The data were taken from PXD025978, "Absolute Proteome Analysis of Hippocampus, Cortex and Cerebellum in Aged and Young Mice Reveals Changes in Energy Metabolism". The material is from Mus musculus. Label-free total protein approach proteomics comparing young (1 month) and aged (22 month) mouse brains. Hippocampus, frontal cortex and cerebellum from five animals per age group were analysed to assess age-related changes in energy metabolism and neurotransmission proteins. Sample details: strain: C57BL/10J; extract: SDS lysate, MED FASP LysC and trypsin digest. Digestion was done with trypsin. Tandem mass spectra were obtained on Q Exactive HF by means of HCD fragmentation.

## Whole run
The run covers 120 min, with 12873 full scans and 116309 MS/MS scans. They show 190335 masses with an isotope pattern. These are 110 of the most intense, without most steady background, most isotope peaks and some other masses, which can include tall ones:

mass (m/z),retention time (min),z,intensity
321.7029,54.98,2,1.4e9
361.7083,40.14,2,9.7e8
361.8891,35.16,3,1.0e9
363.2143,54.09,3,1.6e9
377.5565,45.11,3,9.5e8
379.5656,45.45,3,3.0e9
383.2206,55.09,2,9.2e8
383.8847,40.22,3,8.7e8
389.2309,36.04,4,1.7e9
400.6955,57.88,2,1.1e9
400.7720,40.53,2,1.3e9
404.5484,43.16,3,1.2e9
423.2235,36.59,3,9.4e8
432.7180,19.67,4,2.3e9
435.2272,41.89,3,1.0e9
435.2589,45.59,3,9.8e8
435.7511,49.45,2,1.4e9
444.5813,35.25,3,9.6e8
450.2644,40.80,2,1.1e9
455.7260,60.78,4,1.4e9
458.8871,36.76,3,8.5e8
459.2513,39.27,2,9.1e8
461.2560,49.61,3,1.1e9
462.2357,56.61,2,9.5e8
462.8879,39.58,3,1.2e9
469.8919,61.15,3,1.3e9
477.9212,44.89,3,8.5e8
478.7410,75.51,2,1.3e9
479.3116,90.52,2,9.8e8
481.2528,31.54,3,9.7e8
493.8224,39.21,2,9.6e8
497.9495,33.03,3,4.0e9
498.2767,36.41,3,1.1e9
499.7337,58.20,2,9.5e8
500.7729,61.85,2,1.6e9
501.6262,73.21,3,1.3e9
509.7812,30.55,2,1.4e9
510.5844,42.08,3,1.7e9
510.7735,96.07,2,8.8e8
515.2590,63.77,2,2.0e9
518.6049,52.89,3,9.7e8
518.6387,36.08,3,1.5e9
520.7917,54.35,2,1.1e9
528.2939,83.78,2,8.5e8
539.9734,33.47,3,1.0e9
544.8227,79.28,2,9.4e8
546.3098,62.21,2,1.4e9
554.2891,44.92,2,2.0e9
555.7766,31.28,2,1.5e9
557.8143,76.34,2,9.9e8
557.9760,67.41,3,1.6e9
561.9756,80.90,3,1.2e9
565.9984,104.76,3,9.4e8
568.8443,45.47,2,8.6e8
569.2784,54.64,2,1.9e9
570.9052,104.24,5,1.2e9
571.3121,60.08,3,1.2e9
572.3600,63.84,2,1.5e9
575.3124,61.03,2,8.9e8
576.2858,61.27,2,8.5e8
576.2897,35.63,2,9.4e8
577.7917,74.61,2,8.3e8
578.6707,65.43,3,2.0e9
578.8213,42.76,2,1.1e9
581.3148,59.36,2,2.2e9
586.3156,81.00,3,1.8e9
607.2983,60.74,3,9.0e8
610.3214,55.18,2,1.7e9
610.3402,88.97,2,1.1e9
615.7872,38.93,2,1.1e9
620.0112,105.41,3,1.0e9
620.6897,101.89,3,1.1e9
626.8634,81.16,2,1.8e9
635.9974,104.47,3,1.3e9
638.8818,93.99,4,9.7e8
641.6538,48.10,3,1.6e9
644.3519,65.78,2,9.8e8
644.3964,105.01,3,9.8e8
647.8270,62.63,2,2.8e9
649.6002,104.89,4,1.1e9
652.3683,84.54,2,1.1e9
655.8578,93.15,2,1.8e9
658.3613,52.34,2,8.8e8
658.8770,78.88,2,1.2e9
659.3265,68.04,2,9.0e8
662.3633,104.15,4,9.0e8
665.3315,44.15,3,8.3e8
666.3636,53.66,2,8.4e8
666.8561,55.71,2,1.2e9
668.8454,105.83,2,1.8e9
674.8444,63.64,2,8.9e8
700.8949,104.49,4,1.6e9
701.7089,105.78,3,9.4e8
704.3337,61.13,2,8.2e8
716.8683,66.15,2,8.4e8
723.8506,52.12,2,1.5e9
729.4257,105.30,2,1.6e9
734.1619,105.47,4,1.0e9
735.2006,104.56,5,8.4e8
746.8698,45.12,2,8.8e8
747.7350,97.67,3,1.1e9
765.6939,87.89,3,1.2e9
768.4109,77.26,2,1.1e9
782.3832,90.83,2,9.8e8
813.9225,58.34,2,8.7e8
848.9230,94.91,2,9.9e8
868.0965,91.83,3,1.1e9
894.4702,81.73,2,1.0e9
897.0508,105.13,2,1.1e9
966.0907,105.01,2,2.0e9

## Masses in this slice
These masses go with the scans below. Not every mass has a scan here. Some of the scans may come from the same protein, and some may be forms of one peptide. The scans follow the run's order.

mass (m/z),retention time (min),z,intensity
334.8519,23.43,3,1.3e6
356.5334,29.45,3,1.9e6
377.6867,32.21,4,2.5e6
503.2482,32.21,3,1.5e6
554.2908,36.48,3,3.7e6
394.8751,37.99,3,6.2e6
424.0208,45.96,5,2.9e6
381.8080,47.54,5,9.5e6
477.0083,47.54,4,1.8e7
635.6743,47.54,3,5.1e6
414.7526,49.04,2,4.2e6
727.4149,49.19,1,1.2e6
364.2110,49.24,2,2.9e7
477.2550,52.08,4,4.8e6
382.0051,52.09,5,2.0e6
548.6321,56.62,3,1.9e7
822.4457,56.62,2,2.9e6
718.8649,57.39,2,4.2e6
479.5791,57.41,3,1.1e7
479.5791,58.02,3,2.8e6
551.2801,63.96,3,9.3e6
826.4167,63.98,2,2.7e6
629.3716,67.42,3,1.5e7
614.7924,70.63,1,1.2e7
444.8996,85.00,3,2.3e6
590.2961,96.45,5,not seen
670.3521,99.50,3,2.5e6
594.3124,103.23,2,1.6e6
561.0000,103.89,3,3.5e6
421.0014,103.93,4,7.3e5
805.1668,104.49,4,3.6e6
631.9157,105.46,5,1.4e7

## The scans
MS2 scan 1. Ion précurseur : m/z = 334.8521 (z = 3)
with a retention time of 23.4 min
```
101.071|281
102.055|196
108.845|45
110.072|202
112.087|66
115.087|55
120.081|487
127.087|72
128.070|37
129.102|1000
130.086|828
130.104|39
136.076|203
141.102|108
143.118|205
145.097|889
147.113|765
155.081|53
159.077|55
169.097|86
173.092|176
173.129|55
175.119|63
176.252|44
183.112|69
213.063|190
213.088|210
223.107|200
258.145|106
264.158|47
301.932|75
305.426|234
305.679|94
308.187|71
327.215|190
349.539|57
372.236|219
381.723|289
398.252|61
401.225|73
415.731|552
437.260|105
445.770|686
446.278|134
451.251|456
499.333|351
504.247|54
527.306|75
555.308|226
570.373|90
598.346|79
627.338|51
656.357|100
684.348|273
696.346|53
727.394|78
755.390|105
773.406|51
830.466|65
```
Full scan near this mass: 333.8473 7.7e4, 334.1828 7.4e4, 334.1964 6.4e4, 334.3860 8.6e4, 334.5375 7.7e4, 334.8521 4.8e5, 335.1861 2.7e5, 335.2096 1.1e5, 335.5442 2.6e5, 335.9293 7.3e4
Possible identities:
#1 TAGLRPMEK (probable)
Matched peaks: 102.06 = imm(E) | 112.09 = imm(R-NH3) | 129.10 = y1-H2O | 130.09 = y1-NH3 | 130.10 = y1-H2O isotope | 145.10 = a2 | 147.11 = y1 | 155.08 = b2-H2O | 173.09 = b2 | 258.15 = y2-H2O | 327.22 = int GLR | 398.25 = int AGLR | 415.73 = y7++ | 451.25 = y8++ | 504.25 = y4 | 727.39 = b7

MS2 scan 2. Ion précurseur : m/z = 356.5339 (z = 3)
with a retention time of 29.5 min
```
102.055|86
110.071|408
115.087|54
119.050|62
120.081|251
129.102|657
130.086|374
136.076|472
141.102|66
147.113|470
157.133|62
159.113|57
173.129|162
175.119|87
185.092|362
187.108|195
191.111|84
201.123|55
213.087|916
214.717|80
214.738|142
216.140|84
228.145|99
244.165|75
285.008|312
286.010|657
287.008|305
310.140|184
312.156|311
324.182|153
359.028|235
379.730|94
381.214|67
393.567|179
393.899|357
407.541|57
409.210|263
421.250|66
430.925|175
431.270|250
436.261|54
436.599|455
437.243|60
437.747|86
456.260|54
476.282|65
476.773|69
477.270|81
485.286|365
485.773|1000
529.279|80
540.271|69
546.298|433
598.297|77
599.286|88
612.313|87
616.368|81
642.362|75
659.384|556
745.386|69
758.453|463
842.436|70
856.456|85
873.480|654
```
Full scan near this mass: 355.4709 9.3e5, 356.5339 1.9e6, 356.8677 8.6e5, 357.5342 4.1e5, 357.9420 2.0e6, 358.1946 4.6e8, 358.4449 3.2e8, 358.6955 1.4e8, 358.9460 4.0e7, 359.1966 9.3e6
Possible identities:
#1 PPDVLDRQK (secure)
Matched peaks: 129.10 = y1-H2O | 130.09 = y1-NH3 | 147.11 = y1 | 216.14 = y3++ | 310.14 = b3 | 312.16 = int PDV | 324.18 = y8+++ | 379.73 = y6++ | 381.21 = a4 | 409.21 = b4 | 431.27 = y3 | 437.24 = y7++ | 485.77 = y8++ | 529.28 = y4-NH3 | 540.27 = int PDVLD | 546.30 = y4 | 642.36 = y5-NH3 | 659.38 = y5 | 758.45 = y6 | 856.46 = y7-NH3 | 873.48 = y7

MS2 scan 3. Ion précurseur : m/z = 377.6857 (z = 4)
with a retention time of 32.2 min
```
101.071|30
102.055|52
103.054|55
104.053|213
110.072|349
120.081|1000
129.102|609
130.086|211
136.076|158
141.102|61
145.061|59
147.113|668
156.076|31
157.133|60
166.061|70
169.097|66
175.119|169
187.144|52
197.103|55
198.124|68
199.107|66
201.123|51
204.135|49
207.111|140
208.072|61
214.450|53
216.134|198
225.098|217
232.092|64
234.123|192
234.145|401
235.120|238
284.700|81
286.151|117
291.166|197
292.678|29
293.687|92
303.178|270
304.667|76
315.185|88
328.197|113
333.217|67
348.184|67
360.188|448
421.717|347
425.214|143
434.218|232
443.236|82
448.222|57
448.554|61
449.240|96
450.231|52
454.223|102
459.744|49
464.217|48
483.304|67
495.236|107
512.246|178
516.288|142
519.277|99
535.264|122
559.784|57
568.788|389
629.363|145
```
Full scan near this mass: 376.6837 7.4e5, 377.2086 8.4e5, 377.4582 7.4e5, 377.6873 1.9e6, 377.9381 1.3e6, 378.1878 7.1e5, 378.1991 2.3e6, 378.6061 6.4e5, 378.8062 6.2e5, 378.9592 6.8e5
Possible identities:
#1 FSHLSRNMTMQR (probable)
Matched peaks: 101.07 = imm(Q) | 104.05 = imm(M) | 110.07 = imm(H) | 120.08 = imm(F) | 175.12 = y1 | 197.10 = int SH-CO | 201.12 = int LS | 207.11 = a2 | 225.10 = int SH | 234.12 = b4-H2O++ | 286.15 = y2-NH3 | 303.18 = y2 | 421.72 = b7++ | 425.21 = y10+++ | 434.22 = y3 | 454.22 = y11+++ | 512.25 = y8++ | 535.26 = y4 | 559.78 = y9-H2O++ | 568.79 = y9++

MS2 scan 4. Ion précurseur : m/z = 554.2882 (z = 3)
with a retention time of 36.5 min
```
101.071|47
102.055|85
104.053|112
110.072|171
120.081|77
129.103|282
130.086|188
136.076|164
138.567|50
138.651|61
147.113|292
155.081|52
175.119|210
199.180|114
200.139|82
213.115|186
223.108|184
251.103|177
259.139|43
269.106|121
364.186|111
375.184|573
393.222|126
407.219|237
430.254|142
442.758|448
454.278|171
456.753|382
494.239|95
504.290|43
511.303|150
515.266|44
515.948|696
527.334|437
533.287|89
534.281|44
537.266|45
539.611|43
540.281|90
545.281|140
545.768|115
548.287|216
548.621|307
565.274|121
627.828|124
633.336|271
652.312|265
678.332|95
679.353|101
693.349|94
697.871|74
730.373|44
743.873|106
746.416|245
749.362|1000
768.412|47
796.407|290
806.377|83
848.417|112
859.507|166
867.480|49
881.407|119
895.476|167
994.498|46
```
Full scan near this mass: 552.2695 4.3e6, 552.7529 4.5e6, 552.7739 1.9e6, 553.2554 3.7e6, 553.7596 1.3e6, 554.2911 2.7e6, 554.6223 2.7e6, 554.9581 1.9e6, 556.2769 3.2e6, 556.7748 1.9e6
Possible identities:
#1 DRRLSGGAVPSASMTR (probable)
Matched peaks: 104.05 = imm(M) | 175.12 = y1 | 259.14 = y2-NH3 | 375.18 = y7++ | 407.22 = b8++ | 456.75 = b9++ | 494.24 = y4 | 515.95 = y15+++ | 540.28 = b11-NH3++ | 548.29 = p-H2O+++ | 548.62 = p-NH3+++ | 565.27 = y5 | 627.83 = b13++ | 652.31 = y6 | 693.35 = b14++ | 743.87 = b15++ | 749.36 = y7 | 796.41 = b8-NH3 | 848.42 = y8 | 895.48 = b9-NH3

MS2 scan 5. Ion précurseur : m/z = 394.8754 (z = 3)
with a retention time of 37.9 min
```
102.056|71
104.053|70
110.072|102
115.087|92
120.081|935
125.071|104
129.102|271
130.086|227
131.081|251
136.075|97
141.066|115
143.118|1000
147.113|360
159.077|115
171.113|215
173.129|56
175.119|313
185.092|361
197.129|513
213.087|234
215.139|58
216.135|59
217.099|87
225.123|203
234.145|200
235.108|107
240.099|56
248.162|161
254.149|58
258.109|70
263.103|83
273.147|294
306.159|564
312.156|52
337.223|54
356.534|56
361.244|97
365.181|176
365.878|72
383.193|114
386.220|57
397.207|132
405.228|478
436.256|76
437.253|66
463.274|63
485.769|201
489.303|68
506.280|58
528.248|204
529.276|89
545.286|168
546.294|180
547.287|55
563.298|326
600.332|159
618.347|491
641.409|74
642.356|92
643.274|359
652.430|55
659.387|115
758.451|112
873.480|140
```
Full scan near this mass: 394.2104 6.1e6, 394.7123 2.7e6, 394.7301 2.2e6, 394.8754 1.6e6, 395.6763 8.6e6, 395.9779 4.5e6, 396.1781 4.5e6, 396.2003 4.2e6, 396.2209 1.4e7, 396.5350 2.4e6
Compared with scan 2, the neutral mass is about 115.02 Da heavier. The peaks in common include that scan's y1, y4, y5, y6, y7 and y8++.
Possible identities:
#1 DPPDVLDRQK (secure)
Matched peaks: 129.10 = y1-H2O | 130.09 = y1-NH3 | 147.11 = y1 | 185.09 = a2 | 213.09 = b2 | 356.53 = y9+++ | 485.77 = y8++ | 529.28 = y4-NH3 | 546.29 = y4 | 642.36 = y5-NH3 | 659.39 = y5 | 758.45 = y6 | 873.48 = y7

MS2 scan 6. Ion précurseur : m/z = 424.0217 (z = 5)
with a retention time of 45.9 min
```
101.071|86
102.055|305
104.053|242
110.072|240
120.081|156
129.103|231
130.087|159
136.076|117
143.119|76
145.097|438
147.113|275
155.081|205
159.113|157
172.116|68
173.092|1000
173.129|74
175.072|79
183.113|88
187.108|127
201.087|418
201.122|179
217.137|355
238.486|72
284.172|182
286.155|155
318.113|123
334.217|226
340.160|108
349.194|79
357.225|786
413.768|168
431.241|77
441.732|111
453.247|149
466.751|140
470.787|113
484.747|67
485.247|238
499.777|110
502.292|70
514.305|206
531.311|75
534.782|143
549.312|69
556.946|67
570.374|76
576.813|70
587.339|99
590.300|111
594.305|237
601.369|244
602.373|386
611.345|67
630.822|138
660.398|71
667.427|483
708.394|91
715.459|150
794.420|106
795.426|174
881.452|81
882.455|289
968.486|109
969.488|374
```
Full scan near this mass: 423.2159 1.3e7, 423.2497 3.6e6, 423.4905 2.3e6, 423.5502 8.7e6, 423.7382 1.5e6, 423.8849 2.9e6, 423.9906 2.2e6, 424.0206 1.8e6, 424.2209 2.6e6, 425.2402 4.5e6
Possible identities:
#1 MRPMRIFVNDDRHVMAK (probable)
Matched peaks: 104.05 = imm(M) | 110.07 = imm(H) | 120.08 = imm(F) | 129.10 = y1-H2O | 130.09 = y1-NH3 | 147.11 = y1 | 201.12 = y2-NH3 | 286.16 = y7+++ | 349.19 = y3 | 466.75 = b7++ | 556.95 = b13+++ | 630.82 = b10++

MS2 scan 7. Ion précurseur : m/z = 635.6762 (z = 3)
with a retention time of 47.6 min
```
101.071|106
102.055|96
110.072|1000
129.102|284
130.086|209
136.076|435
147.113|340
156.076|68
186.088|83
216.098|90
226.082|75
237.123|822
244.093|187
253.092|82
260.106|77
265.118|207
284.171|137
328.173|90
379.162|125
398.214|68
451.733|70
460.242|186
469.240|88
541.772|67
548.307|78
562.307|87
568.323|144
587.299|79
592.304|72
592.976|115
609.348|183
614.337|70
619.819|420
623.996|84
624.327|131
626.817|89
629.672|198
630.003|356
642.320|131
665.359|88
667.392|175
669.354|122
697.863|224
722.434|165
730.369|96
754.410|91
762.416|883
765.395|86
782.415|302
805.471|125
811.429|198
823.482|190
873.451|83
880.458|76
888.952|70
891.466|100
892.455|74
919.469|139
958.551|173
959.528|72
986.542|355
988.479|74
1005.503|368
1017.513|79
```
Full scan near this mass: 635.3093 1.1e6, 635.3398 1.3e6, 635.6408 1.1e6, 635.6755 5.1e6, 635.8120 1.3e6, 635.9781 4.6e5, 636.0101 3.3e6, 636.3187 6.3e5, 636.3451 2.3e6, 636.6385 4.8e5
Possible identities:
#1 GNRPAILTYHDVGLNHK (secure)
Matched peaks: 110.07 = imm(H) | 129.10 = y1-H2O | 130.09 = y1-NH3 | 136.08 = imm(Y) | 147.11 = y1 | 156.08 = b3-NH3++ | 237.12 = int TY-CO | 253.09 = int HD | 265.12 = int TY | 284.17 = y2 | 328.17 = b3 | 398.21 = y3 | 451.73 = y8-NH3++ | 460.24 = y8++ | 541.77 = y9++ | 562.31 = b10++ | 568.32 = y5 | 592.30 = y10++ | 609.35 = b6 | 619.82 = b11++ | 629.67 = p-H2O+++ | 630.00 = p-NH3+++ | 667.39 = y6 | 669.35 = b12++ | 697.86 = b13++ | 722.43 = b7 | 754.41 = b14++ | 765.40 = y7-NH3 | 782.42 = y7 | 805.47 = b8-H2O | 811.43 = b15++ | 823.48 = b8 | 919.47 = y8 | 958.55 = a9 | 986.54 = b9

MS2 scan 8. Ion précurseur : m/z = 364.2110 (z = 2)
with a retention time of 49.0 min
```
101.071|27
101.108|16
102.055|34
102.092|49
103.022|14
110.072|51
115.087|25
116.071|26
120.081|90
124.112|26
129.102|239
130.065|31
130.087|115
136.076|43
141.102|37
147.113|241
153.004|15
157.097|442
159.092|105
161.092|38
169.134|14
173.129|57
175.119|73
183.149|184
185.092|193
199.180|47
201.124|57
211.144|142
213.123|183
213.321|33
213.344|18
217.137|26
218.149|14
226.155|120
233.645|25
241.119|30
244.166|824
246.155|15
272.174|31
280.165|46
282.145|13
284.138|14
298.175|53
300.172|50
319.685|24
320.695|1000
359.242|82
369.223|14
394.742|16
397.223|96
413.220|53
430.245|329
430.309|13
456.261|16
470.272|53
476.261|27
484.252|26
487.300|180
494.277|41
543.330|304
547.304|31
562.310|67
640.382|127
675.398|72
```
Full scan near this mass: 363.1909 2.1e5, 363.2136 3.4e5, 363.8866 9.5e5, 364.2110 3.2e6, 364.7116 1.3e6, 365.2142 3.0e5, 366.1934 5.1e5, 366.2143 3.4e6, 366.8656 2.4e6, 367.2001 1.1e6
Possible identities:
#1 SPLSPAR (probable)
Matched peaks: 157.10 = a2 | 173.13 = int LS-CO | 175.12 = y1 | 183.15 = int PL-CO | 185.09 = b2 | 201.12 = int LS | 211.14 = int PL | 246.16 = y2 | 280.17 = b3-H2O | 298.18 = b3 | 320.70 = y6++ | 413.22 = y4-NH3 | 430.25 = y4 | 543.33 = y5 | 640.38 = y6

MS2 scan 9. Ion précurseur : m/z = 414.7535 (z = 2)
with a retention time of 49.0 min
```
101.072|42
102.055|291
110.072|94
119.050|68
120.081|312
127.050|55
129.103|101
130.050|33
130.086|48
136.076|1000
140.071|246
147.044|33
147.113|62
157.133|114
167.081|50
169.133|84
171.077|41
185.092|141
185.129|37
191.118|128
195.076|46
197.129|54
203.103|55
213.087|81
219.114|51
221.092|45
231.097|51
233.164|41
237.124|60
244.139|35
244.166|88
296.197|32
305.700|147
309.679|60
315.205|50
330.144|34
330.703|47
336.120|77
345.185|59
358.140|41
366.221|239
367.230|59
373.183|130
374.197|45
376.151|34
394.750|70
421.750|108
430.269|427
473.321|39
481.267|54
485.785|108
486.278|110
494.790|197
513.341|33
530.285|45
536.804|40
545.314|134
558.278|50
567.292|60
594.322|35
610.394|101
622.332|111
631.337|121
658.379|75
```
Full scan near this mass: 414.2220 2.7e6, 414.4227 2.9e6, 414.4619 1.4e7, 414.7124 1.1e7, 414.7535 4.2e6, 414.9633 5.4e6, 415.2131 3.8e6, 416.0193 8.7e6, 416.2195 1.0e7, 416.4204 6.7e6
Possible identities:
#1 KGLSQPAK (uncertain)
#2 FAPVVAPK (outside chance)
Matched peaks (first sequence): 101.07 = imm(Q) | 129.10 = y1-H2O | 130.09 = y1-NH3 | 147.11 = y1 | 315.21 = y3 | 530.29 = y5 | 594.32 = b6-NH3

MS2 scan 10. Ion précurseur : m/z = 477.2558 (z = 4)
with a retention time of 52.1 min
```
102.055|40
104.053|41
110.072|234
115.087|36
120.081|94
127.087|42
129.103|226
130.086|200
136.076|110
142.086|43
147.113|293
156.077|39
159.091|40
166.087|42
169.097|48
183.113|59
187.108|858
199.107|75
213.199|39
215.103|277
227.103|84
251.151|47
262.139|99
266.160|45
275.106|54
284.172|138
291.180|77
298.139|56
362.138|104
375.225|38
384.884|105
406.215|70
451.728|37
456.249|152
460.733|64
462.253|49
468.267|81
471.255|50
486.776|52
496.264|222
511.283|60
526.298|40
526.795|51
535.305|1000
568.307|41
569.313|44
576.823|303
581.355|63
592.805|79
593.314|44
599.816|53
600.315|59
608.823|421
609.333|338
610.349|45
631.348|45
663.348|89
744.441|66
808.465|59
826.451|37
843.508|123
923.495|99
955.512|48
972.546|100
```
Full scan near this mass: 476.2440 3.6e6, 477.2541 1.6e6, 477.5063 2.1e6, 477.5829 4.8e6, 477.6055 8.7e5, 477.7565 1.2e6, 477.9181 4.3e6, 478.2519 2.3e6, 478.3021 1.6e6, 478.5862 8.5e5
Against scan 7, the neutral mass is about 0.99 Da heavier. Recurring here: that scan's y1 and y2. Shifted by that mass, divided by the ion's charge: scan 7's y8++ to 460.73.
Possible identities:
#1 GNRPAILTYHDVGLN(+0.98)HK (probable)
Matched peaks: 110.07 = imm(H) | 129.10 = y1-H2O | 130.09 = y1-NH3 | 136.08 = imm(Y) | 147.11 = y1 | 156.08 = b3-NH3++ | 266.16 = y2-H2O | 284.17 = y2 | 451.73 = y8-H2O++ | 460.73 = y8++ | 468.27 = a5 | 496.26 = b5

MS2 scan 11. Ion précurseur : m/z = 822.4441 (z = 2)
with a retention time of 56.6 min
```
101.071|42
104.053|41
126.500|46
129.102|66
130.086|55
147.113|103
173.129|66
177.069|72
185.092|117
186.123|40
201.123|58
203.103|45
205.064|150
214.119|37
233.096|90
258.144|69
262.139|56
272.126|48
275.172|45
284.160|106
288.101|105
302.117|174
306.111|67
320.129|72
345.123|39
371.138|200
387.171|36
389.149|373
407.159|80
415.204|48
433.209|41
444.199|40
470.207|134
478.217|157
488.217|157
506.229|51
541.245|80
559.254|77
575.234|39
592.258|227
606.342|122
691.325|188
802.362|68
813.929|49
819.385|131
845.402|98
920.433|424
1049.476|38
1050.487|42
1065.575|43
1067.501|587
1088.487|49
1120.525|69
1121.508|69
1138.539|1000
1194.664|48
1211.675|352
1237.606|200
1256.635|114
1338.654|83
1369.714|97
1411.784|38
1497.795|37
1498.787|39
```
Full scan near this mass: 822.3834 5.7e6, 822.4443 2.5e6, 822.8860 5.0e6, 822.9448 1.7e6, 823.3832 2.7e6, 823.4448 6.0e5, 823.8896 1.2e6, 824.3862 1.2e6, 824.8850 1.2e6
Possible identities:
#1 MTSLPAERIQEIQK (probable)
Matched peaks: 101.07 = imm(Q) | 104.05 = imm(M) | 129.10 = y1-H2O | 130.09 = y1-NH3 | 147.11 = y1 | 233.10 = b2 | 258.14 = y2-NH3 | 275.17 = y2 | 302.12 = b3-H2O | 320.13 = b3 | 415.20 = b4-H2O | 433.21 = b4 | 606.34 = y10++ | 813.93 = p-NH3++ | 1211.68 = y10 | 1256.64 = b11 | 1369.71 = b12 | 1411.78 = y12
Another precursor seems to contribute: TCTTVAFTQVNSEDK [z=2] - 205.06 = b2 | 262.14 = y2 | 306.11 = b3 | 407.16 = b4 | 478.22 = y4 | 506.23 = b5 | 592.26 = y5 | 691.33 = y6 | 819.39 = y7 | 920.43 = y8 | 1067.50 = y9 | 1138.54 = y10 | 1237.61 = y11 | 1338.65 = y12

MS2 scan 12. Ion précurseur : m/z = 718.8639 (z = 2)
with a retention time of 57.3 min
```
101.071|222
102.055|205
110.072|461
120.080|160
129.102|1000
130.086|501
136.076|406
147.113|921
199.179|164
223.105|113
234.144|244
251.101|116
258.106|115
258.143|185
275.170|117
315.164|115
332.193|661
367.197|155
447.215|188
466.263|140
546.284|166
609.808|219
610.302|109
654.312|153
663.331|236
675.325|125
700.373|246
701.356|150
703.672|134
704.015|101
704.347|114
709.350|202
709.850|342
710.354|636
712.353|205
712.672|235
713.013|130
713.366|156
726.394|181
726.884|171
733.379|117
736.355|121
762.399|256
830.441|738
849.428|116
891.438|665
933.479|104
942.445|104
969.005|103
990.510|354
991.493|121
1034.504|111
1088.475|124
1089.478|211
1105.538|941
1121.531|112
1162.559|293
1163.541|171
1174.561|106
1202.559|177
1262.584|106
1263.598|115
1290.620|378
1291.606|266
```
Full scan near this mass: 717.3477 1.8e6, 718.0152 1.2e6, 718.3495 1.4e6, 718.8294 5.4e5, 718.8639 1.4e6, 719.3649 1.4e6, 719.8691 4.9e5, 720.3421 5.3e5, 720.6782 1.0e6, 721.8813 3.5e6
Possible identities:
#1 RFVMEVEVDGQK (secure)
Matched peaks: 101.07 = imm(Q) | 102.06 = imm(E) | 120.08 = imm(F) | 129.10 = y1-H2O | 130.09 = y1-NH3 | 147.11 = y1 | 258.14 = y2-NH3 | 275.17 = y2 | 315.16 = y3-NH3 | 332.19 = y3 | 447.22 = y4 | 546.28 = y5 | 663.33 = b5 | 675.33 = y6 | 709.85 = p-H2O++ | 710.35 = p-NH3++ | 762.40 = b6 | 891.44 = b7 | 990.51 = b8 | 1105.54 = b9 | 1162.56 = b10 | 1263.60 = y11-NH3 | 1290.62 = b11

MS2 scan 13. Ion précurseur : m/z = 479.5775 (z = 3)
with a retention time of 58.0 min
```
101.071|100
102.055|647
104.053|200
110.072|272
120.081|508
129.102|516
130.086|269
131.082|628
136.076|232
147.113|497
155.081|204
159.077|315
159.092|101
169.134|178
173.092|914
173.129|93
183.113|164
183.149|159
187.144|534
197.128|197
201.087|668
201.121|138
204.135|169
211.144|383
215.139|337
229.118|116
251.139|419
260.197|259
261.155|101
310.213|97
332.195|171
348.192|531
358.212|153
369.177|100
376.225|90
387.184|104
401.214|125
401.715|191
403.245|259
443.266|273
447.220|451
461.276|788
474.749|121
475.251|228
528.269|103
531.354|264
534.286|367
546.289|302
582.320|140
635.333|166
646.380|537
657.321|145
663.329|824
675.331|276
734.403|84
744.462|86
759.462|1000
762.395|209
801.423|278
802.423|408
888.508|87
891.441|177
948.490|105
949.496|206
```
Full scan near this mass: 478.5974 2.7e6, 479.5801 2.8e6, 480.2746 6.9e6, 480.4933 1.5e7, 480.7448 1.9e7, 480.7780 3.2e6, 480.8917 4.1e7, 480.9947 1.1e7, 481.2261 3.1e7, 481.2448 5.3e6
The same neutral mass as scan 12, at another charge. The peaks in common include scan 12's b5, b6, b7, y1, y3, y4, y5 and y6.
Possible identities:
#1 RFVMEVEVDGQK (secure)
Matched peaks: 101.07 = imm(Q) | 102.06 = imm(E) | 104.05 = imm(M) | 120.08 = imm(F) | 129.10 = y1-H2O | 130.09 = y1-NH3 | 147.11 = y1 | 332.20 = y3 | 403.25 = b3 | 447.22 = y4 | 534.29 = b4 | 546.29 = y5 | 635.33 = a5 | 657.32 = y6-H2O | 663.33 = b5 | 675.33 = y6 | 734.40 = a6 | 762.40 = b6 | 891.44 = b7

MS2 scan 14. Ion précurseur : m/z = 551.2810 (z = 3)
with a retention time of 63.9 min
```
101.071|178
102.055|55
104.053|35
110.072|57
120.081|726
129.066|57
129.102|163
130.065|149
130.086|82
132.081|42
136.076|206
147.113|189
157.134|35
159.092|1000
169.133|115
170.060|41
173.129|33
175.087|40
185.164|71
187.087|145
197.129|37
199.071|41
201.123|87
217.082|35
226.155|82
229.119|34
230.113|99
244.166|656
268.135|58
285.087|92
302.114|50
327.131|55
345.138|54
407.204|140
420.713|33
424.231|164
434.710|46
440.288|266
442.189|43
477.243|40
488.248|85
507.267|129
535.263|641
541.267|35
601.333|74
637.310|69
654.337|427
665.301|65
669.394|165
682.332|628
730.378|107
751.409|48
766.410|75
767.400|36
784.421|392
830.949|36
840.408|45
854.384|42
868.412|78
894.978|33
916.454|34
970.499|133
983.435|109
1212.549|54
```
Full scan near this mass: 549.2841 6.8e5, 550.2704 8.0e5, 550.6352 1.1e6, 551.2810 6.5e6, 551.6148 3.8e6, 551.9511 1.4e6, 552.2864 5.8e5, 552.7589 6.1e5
Possible identities:
#1 RSYQFWDTQPVPK (secure)
Matched peaks: 101.07 = imm(Q) | 120.08 = imm(F) | 129.10 = y1-H2O | 130.09 = y1-NH3 | 136.08 = imm(Y) | 147.11 = y1 | 159.09 = imm(W) | 169.13 = int PV-CO | 197.13 = int PV | 199.07 = int DT-H2O | 217.08 = int DT | 226.16 = y2-H2O | 230.11 = int TQ | 244.17 = y2 | 268.14 = b4++ | 302.11 = int WD | 327.13 = int DTQ-H2O | 345.14 = int DTQ | 407.20 = b3 | 434.71 = b6++ | 440.29 = y4 | 477.24 = y8-NH3++ | 507.27 = a4 | 535.26 = b4 | 654.34 = a5 | 665.30 = b5-NH3 | 669.39 = y6 | 682.33 = b5 | 766.41 = y7-H2O | 767.40 = y7-NH3 | 784.42 = y7 | 868.41 = b6 | 970.50 = y8 | 983.44 = b7 | 1212.55 = b9

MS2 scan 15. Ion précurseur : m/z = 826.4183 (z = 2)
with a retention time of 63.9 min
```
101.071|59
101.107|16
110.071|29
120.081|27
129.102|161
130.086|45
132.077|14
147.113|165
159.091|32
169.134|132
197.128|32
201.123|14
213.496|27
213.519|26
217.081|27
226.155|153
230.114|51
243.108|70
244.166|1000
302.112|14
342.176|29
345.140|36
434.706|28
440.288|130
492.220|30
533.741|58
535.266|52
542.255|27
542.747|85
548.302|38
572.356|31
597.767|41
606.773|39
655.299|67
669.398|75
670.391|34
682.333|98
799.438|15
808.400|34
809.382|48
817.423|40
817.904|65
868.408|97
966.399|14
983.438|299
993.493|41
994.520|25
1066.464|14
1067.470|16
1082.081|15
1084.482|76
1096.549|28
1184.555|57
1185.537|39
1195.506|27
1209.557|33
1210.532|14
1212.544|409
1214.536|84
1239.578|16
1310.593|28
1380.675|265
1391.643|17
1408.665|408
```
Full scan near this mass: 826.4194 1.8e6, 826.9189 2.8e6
Same neutral mass as scan 14, at another charge and at about the same time. The peaks in common include that scan's b6, b6++, b7, b9, y1, y2, y4 and y6.
Possible identities:
#1 RSYQFWDTQPVPK (secure)
Matched peaks: 101.07 = imm(Q) | 101.11 = imm(K) | 120.08 = imm(F) | 129.10 = y1-H2O | 130.09 = y1-NH3 | 147.11 = y1 | 159.09 = imm(W) | 169.13 = int PV-CO | 197.13 = int PV | 217.08 = int DT | 226.16 = y2-H2O | 230.11 = int TQ | 244.17 = y2 | 302.11 = int WD | 345.14 = int DTQ | 434.71 = b6++ | 440.29 = y4 | 492.22 = b7++ | 533.74 = b8-H2O++ | 535.27 = b4 | 542.75 = b8++ | 597.77 = b9-H2O++ | 606.77 = b9++ | 655.30 = b10++ | 669.40 = y6 | 682.33 = b5 | 817.42 = p-H2O++ | 817.90 = p-NH3++ | 868.41 = b6 | 966.40 = b7-NH3 | 983.44 = b7 | 1066.46 = b8-H2O | 1067.47 = b8-NH3 | 1084.48 = b8 | 1184.56 = a9 | 1195.51 = b9-NH3 | 1212.54 = b9 | 1380.68 = a11 | 1391.64 = b11-NH3 | 1408.67 = b11

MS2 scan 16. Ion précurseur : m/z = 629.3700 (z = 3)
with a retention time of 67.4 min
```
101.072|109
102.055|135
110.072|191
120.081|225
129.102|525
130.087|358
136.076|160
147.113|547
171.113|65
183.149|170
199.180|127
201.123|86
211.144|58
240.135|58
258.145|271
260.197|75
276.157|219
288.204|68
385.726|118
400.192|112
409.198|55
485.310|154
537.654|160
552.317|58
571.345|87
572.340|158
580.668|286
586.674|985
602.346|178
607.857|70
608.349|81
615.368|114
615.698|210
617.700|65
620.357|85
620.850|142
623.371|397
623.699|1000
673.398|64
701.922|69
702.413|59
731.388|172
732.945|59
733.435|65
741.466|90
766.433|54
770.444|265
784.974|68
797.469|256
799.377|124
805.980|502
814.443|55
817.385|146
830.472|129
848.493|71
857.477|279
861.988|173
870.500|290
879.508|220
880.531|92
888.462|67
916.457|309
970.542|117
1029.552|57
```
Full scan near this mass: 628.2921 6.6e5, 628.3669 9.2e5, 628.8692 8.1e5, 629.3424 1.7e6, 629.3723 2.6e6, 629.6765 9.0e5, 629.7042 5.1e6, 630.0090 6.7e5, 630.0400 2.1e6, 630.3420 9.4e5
Possible identities:
#1 TVLEQLELSVKDGTILK (outside chance)
Matched peaks: 101.07 = imm(Q) | 102.06 = imm(E) | 129.10 = y1-H2O | 130.09 = y1-NH3 | 147.11 = y1 | 201.12 = b2 | 260.20 = y2 | 861.99 = b16-NH3++ | 870.50 = b16++

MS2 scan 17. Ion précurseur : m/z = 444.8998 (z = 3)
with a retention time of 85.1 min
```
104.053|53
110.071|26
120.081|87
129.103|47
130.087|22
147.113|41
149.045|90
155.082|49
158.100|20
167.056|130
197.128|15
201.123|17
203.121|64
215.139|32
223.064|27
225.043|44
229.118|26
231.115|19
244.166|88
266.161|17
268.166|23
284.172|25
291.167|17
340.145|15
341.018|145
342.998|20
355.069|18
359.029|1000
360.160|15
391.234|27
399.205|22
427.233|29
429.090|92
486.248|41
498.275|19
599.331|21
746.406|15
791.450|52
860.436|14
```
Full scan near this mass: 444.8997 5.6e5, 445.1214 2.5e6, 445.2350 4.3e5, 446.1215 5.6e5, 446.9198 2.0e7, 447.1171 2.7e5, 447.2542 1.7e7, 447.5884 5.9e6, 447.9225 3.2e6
Possible identities:
#1 MVEINFLCVHK (secure)
Matched peaks: 104.05 = imm(M) | 110.07 = imm(H) | 120.08 = imm(F) | 129.10 = y1-H2O | 130.09 = y1-NH3 | 147.11 = y1 | 203.12 = a2 | 231.12 = b2 | 266.16 = y2-H2O | 284.17 = y2 | 360.16 = b3 | 486.25 = y4 | 599.33 = y5 | 746.41 = y6 | 860.44 = y7

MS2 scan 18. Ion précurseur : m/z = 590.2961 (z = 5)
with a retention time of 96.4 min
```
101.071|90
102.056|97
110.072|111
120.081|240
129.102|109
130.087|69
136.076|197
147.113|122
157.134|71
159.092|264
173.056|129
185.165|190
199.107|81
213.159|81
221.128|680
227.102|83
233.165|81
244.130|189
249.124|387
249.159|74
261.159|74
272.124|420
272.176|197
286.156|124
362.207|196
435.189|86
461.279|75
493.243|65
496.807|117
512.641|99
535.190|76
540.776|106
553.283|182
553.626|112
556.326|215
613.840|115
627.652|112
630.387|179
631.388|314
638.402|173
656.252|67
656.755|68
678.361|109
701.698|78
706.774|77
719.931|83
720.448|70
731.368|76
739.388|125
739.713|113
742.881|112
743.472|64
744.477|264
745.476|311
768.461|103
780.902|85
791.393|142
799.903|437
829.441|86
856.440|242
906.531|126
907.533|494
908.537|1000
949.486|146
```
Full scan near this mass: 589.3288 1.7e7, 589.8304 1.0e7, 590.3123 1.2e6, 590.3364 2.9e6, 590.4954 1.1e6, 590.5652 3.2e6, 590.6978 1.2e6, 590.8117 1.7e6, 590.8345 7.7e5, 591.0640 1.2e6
Possible identities:
#1 PECWDGEHDIETPYGLLHVVIRGSPK (probable)
Matched peaks: 102.06 = imm(E) | 110.07 = imm(H) | 129.10 = y1-H2O | 130.09 = y1-NH3 | 136.08 = imm(Y) | 147.11 = y1 | 159.09 = imm(W) | 199.11 = a2 | 227.10 = b2 | 496.81 = y9++ | 512.64 = y14+++ | 535.19 = b9++ | 638.40 = y12++ | 656.25 = b11++ | 656.76 = b11++ isotope | 706.77 = b12++ | 719.93 = y13++ | 768.46 = y14++
Another precursor seems to contribute: DGVYILDLAAK [z=2] - 173.06 = b2 | 272.12 = b3 | 435.19 = b4 | 630.39 = y6 | 743.47 = y7 | 906.53 = y8

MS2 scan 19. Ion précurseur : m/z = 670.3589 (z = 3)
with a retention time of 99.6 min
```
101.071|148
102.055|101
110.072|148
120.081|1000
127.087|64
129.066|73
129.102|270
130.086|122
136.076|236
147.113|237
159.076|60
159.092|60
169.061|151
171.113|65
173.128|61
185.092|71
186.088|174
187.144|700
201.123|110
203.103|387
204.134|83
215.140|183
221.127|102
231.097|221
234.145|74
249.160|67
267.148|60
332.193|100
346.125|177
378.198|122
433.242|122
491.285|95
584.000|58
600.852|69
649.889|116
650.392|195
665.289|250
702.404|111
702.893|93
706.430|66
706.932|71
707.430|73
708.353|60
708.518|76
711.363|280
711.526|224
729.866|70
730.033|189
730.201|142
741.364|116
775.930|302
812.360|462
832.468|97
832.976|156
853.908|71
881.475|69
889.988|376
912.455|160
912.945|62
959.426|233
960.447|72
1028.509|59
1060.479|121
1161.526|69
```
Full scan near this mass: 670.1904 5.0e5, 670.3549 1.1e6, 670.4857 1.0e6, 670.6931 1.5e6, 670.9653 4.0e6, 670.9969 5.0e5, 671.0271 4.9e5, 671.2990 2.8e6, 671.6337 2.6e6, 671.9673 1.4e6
Possible identities:
#1 TEDLFENRLSSLIIGSSK (probable)
Matched peaks: 102.06 = imm(E) | 120.08 = imm(F) | 129.10 = y1-H2O | 130.09 = y1-NH3 | 147.11 = y1 | 203.10 = a2 | 231.10 = b2 | 234.15 = y2 | 346.13 = b3 | 378.20 = y4 | 491.29 = y5 | 702.40 = y13++ | 775.93 = y14++ | 832.47 = y15++ | 832.98 = y15++ isotope | 881.48 = y16-NH3++ | 889.99 = y16++

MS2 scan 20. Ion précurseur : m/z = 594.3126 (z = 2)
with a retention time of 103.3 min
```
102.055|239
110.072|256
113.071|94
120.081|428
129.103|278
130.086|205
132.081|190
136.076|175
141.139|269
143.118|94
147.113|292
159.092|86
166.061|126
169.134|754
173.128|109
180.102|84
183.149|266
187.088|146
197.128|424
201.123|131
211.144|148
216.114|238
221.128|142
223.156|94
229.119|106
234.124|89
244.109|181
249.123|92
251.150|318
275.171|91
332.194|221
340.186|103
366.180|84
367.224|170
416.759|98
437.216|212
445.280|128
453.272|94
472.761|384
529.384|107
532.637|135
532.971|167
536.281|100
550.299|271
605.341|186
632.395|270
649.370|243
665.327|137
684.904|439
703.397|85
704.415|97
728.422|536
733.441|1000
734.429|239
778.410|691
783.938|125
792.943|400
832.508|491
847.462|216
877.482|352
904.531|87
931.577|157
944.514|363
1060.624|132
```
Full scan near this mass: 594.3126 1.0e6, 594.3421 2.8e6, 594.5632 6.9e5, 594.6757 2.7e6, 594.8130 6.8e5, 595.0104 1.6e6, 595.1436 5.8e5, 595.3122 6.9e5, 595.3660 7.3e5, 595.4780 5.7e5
Possible identities:
#1 GWPLELICEK (uncertain)
#2 GWPLELLCEK (uncertain)
Matched peaks (first sequence): 102.06 = imm(E) | 129.10 = y1-H2O | 130.09 = y1-NH3 | 147.11 = y1 | 159.09 = imm(W) | 216.11 = a2 | 244.11 = b2 | 472.76 = y8++ | 847.46 = y7 | 944.51 = y8

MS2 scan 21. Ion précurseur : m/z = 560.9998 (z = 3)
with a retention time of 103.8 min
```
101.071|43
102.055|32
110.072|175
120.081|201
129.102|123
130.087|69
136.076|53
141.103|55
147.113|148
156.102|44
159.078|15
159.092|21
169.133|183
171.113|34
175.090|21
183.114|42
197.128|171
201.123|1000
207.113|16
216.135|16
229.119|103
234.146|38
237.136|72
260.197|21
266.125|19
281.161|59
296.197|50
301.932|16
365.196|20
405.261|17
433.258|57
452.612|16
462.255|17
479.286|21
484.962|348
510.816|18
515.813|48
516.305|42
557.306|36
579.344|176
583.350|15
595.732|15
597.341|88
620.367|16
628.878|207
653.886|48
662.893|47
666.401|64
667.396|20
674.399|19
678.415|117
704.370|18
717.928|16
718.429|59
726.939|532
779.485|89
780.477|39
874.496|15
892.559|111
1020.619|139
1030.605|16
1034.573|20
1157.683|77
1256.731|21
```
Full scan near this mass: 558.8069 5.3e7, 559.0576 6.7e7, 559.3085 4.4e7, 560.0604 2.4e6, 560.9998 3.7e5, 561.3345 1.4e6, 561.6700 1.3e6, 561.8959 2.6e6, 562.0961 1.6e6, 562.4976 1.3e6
Possible identities:
#1 DIPVVHQLLSRYLK (secure)
Matched peaks: 101.07 = imm(Q) | 110.07 = imm(H) | 129.10 = y1-H2O | 130.09 = y1-NH3 | 136.08 = imm(Y) | 147.11 = y1 | 169.13 = int PV-CO | 197.13 = int PV | 201.12 = a2 | 229.12 = b2 | 237.14 = int VH | 260.20 = y2 | 266.13 = int HQ | 296.20 = int PVV | 365.20 = int VHQ | 433.26 = int RYL | 452.61 = y11+++ | 484.96 = y12+++ | 510.82 = y8++ | 579.34 = y9++ | 620.37 = y10-NH3++ | 628.88 = y10++ | 666.40 = y5 | 674.40 = int PVVHQL | 678.42 = y11++ | 717.93 = y12-H2O++ | 718.43 = y12-NH3++ | 726.94 = y12++ | 779.49 = y6 | 892.56 = y7 | 1020.62 = y8 | 1157.68 = y9 | 1256.73 = y10

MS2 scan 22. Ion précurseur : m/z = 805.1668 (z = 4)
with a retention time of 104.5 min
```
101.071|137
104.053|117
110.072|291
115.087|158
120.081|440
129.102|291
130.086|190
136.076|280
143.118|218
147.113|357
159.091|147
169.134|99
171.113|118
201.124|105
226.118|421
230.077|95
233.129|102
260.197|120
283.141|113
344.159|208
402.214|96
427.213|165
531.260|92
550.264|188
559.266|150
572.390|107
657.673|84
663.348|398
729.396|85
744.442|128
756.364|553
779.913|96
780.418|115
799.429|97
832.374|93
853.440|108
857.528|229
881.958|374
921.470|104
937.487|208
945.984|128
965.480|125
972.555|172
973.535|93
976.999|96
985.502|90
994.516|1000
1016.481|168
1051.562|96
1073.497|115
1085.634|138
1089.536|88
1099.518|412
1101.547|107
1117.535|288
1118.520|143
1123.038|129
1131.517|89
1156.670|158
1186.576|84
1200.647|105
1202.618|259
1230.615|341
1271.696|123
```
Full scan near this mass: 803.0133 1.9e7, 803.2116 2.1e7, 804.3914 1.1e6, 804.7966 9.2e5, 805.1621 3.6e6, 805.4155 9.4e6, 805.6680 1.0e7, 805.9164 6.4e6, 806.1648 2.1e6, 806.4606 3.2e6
Possible identities:
#1 DNIRQEPYTLPQGFTWDALDLGDRGVLK (secure)
Matched peaks: 101.07 = imm(Q) | 120.08 = imm(F) | 129.10 = y1-H2O | 130.09 = y1-NH3 | 136.08 = imm(Y) | 143.12 = int LG-CO | 147.11 = y1 | 159.09 = imm(W) | 171.11 = int LG | 226.12 = int PQ | 230.08 = b2 | 260.20 = y2 | 283.14 = int PQG | 427.21 = b7++ | 531.26 = int PQGFT | 550.26 = b9-H2O++ | 559.27 = b9++ | 572.39 = y5 | 663.35 = y18+++ | 729.40 = y13++ | 744.44 = y7 | 756.36 = b6 | 779.91 = y14++ | 780.42 = y14++ isotope | 853.44 = y15++ | 857.53 = y8 | 881.96 = y16++ | 937.49 = y17-NH3++ | 945.98 = y17++ | 972.56 = y9 | 985.50 = y18-H2O++ | 994.52 = y18++ | 1016.48 = b8 | 1085.63 = y10 | 1089.54 = a9 | 1099.52 = b9-H2O | 1117.54 = b9 | 1156.67 = y11 | 1202.62 = a10 | 1230.62 = b10 | 1271.70 = y12

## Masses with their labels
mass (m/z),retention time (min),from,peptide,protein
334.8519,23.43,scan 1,TAGLRPMEK,Nmt1
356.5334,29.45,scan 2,PPDVLDRQK,Ilf3 (or a close relative)
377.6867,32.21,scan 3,FSHLSRNMTMQR,Nmt1
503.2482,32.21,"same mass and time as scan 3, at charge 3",FSHLSRNMTMQR,Nmt1
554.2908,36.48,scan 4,DRRLSGGAVPSASMTR,Ndrg4
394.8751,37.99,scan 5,DPPDVLDRQK,Ilf3 (or a close relative)
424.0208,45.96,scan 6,MRPMRIFVNDDRHVMAK,Ilf3
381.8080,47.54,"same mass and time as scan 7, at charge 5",GNRPAILTYHDVGLNHK,Ndrg4
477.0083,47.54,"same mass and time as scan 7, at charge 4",GNRPAILTYHDVGLNHK,Ndrg4
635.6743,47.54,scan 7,GNRPAILTYHDVGLNHK,Ndrg4
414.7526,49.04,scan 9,KGLSQPAK (uncertain),"Micall2, if the peptide is right"
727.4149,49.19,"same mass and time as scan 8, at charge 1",SPLSPAR,Micall2
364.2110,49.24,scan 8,SPLSPAR,Micall2
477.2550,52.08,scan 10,GNRPAILTYHDVGLN(+0.98)HK,Ndrg4
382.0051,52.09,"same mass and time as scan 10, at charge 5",GNRPAILTYHDVGLN(+0.98)HK,Ndrg4
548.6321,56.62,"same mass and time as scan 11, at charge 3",MTSLPAERIQEIQK,Nmt1
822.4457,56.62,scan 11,MTSLPAERIQEIQK,Nmt1
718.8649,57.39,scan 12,RFVMEVEVDGQK,Ilf3 (or a close relative)
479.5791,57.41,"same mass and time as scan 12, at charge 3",RFVMEVEVDGQK,Ilf3 (or a close relative)
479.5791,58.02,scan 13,RFVMEVEVDGQK,Ilf3 (or a close relative)
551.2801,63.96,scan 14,RSYQFWDTQPVPK,Nmt1
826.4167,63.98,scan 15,RSYQFWDTQPVPK,Nmt1
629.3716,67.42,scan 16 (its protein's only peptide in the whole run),TVLEQLELSVKDGTILK (only a guess),"Kat6a, if the peptide is right (rests on one peptide)"
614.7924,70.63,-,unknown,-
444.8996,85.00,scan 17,MVEINFLCVHK,Nmt1 (or a close relative)
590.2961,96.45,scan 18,PECWDGEHDIETPYGLLHVVIRGSPK,Ndrg4
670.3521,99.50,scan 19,TEDLFENRLSSLIIGSSK,Larp4b
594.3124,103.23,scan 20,GWPLELICEK (I or L uncertain),Ilf3 (or a close relative)
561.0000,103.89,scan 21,DIPVVHQLLSRYLK,Nmt1
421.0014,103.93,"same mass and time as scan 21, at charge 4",DIPVVHQLLSRYLK,Nmt1
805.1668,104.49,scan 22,DNIRQEPYTLPQGFTWDALDLGDRGVLK,Nmt1
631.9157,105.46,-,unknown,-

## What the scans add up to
- Scans 1, 3, 11, 14, 15, 17, 21 and 22: 7 peptides of Glycylpeptide N-tetradecanoyltransferase 1 (Nmt1, O70310). These scans cover residues 81-94, 115-127, 143-170, 242-252, 311-322, 335-343 and 345-358 of its 496 residues. 1 of the peptides could also come from a close relative.
- Scans 2, 5, 6, 12, 13 and 20: 5 peptides of Interleukin enhancer-binding factor 3 (Ilf3, Q9Z1X4). These scans cover residues 1-17, 193-202, 248-257 and 554-565 of its 898 residues. 4 of the peptides could also come from a close relative.
- Scans 4, 7, 10 and 18: 3 peptides of Protein NDRG4 (Ndrg4, Q8BTG7). These scans cover residues 2-44 and 294-309 of its 352 residues.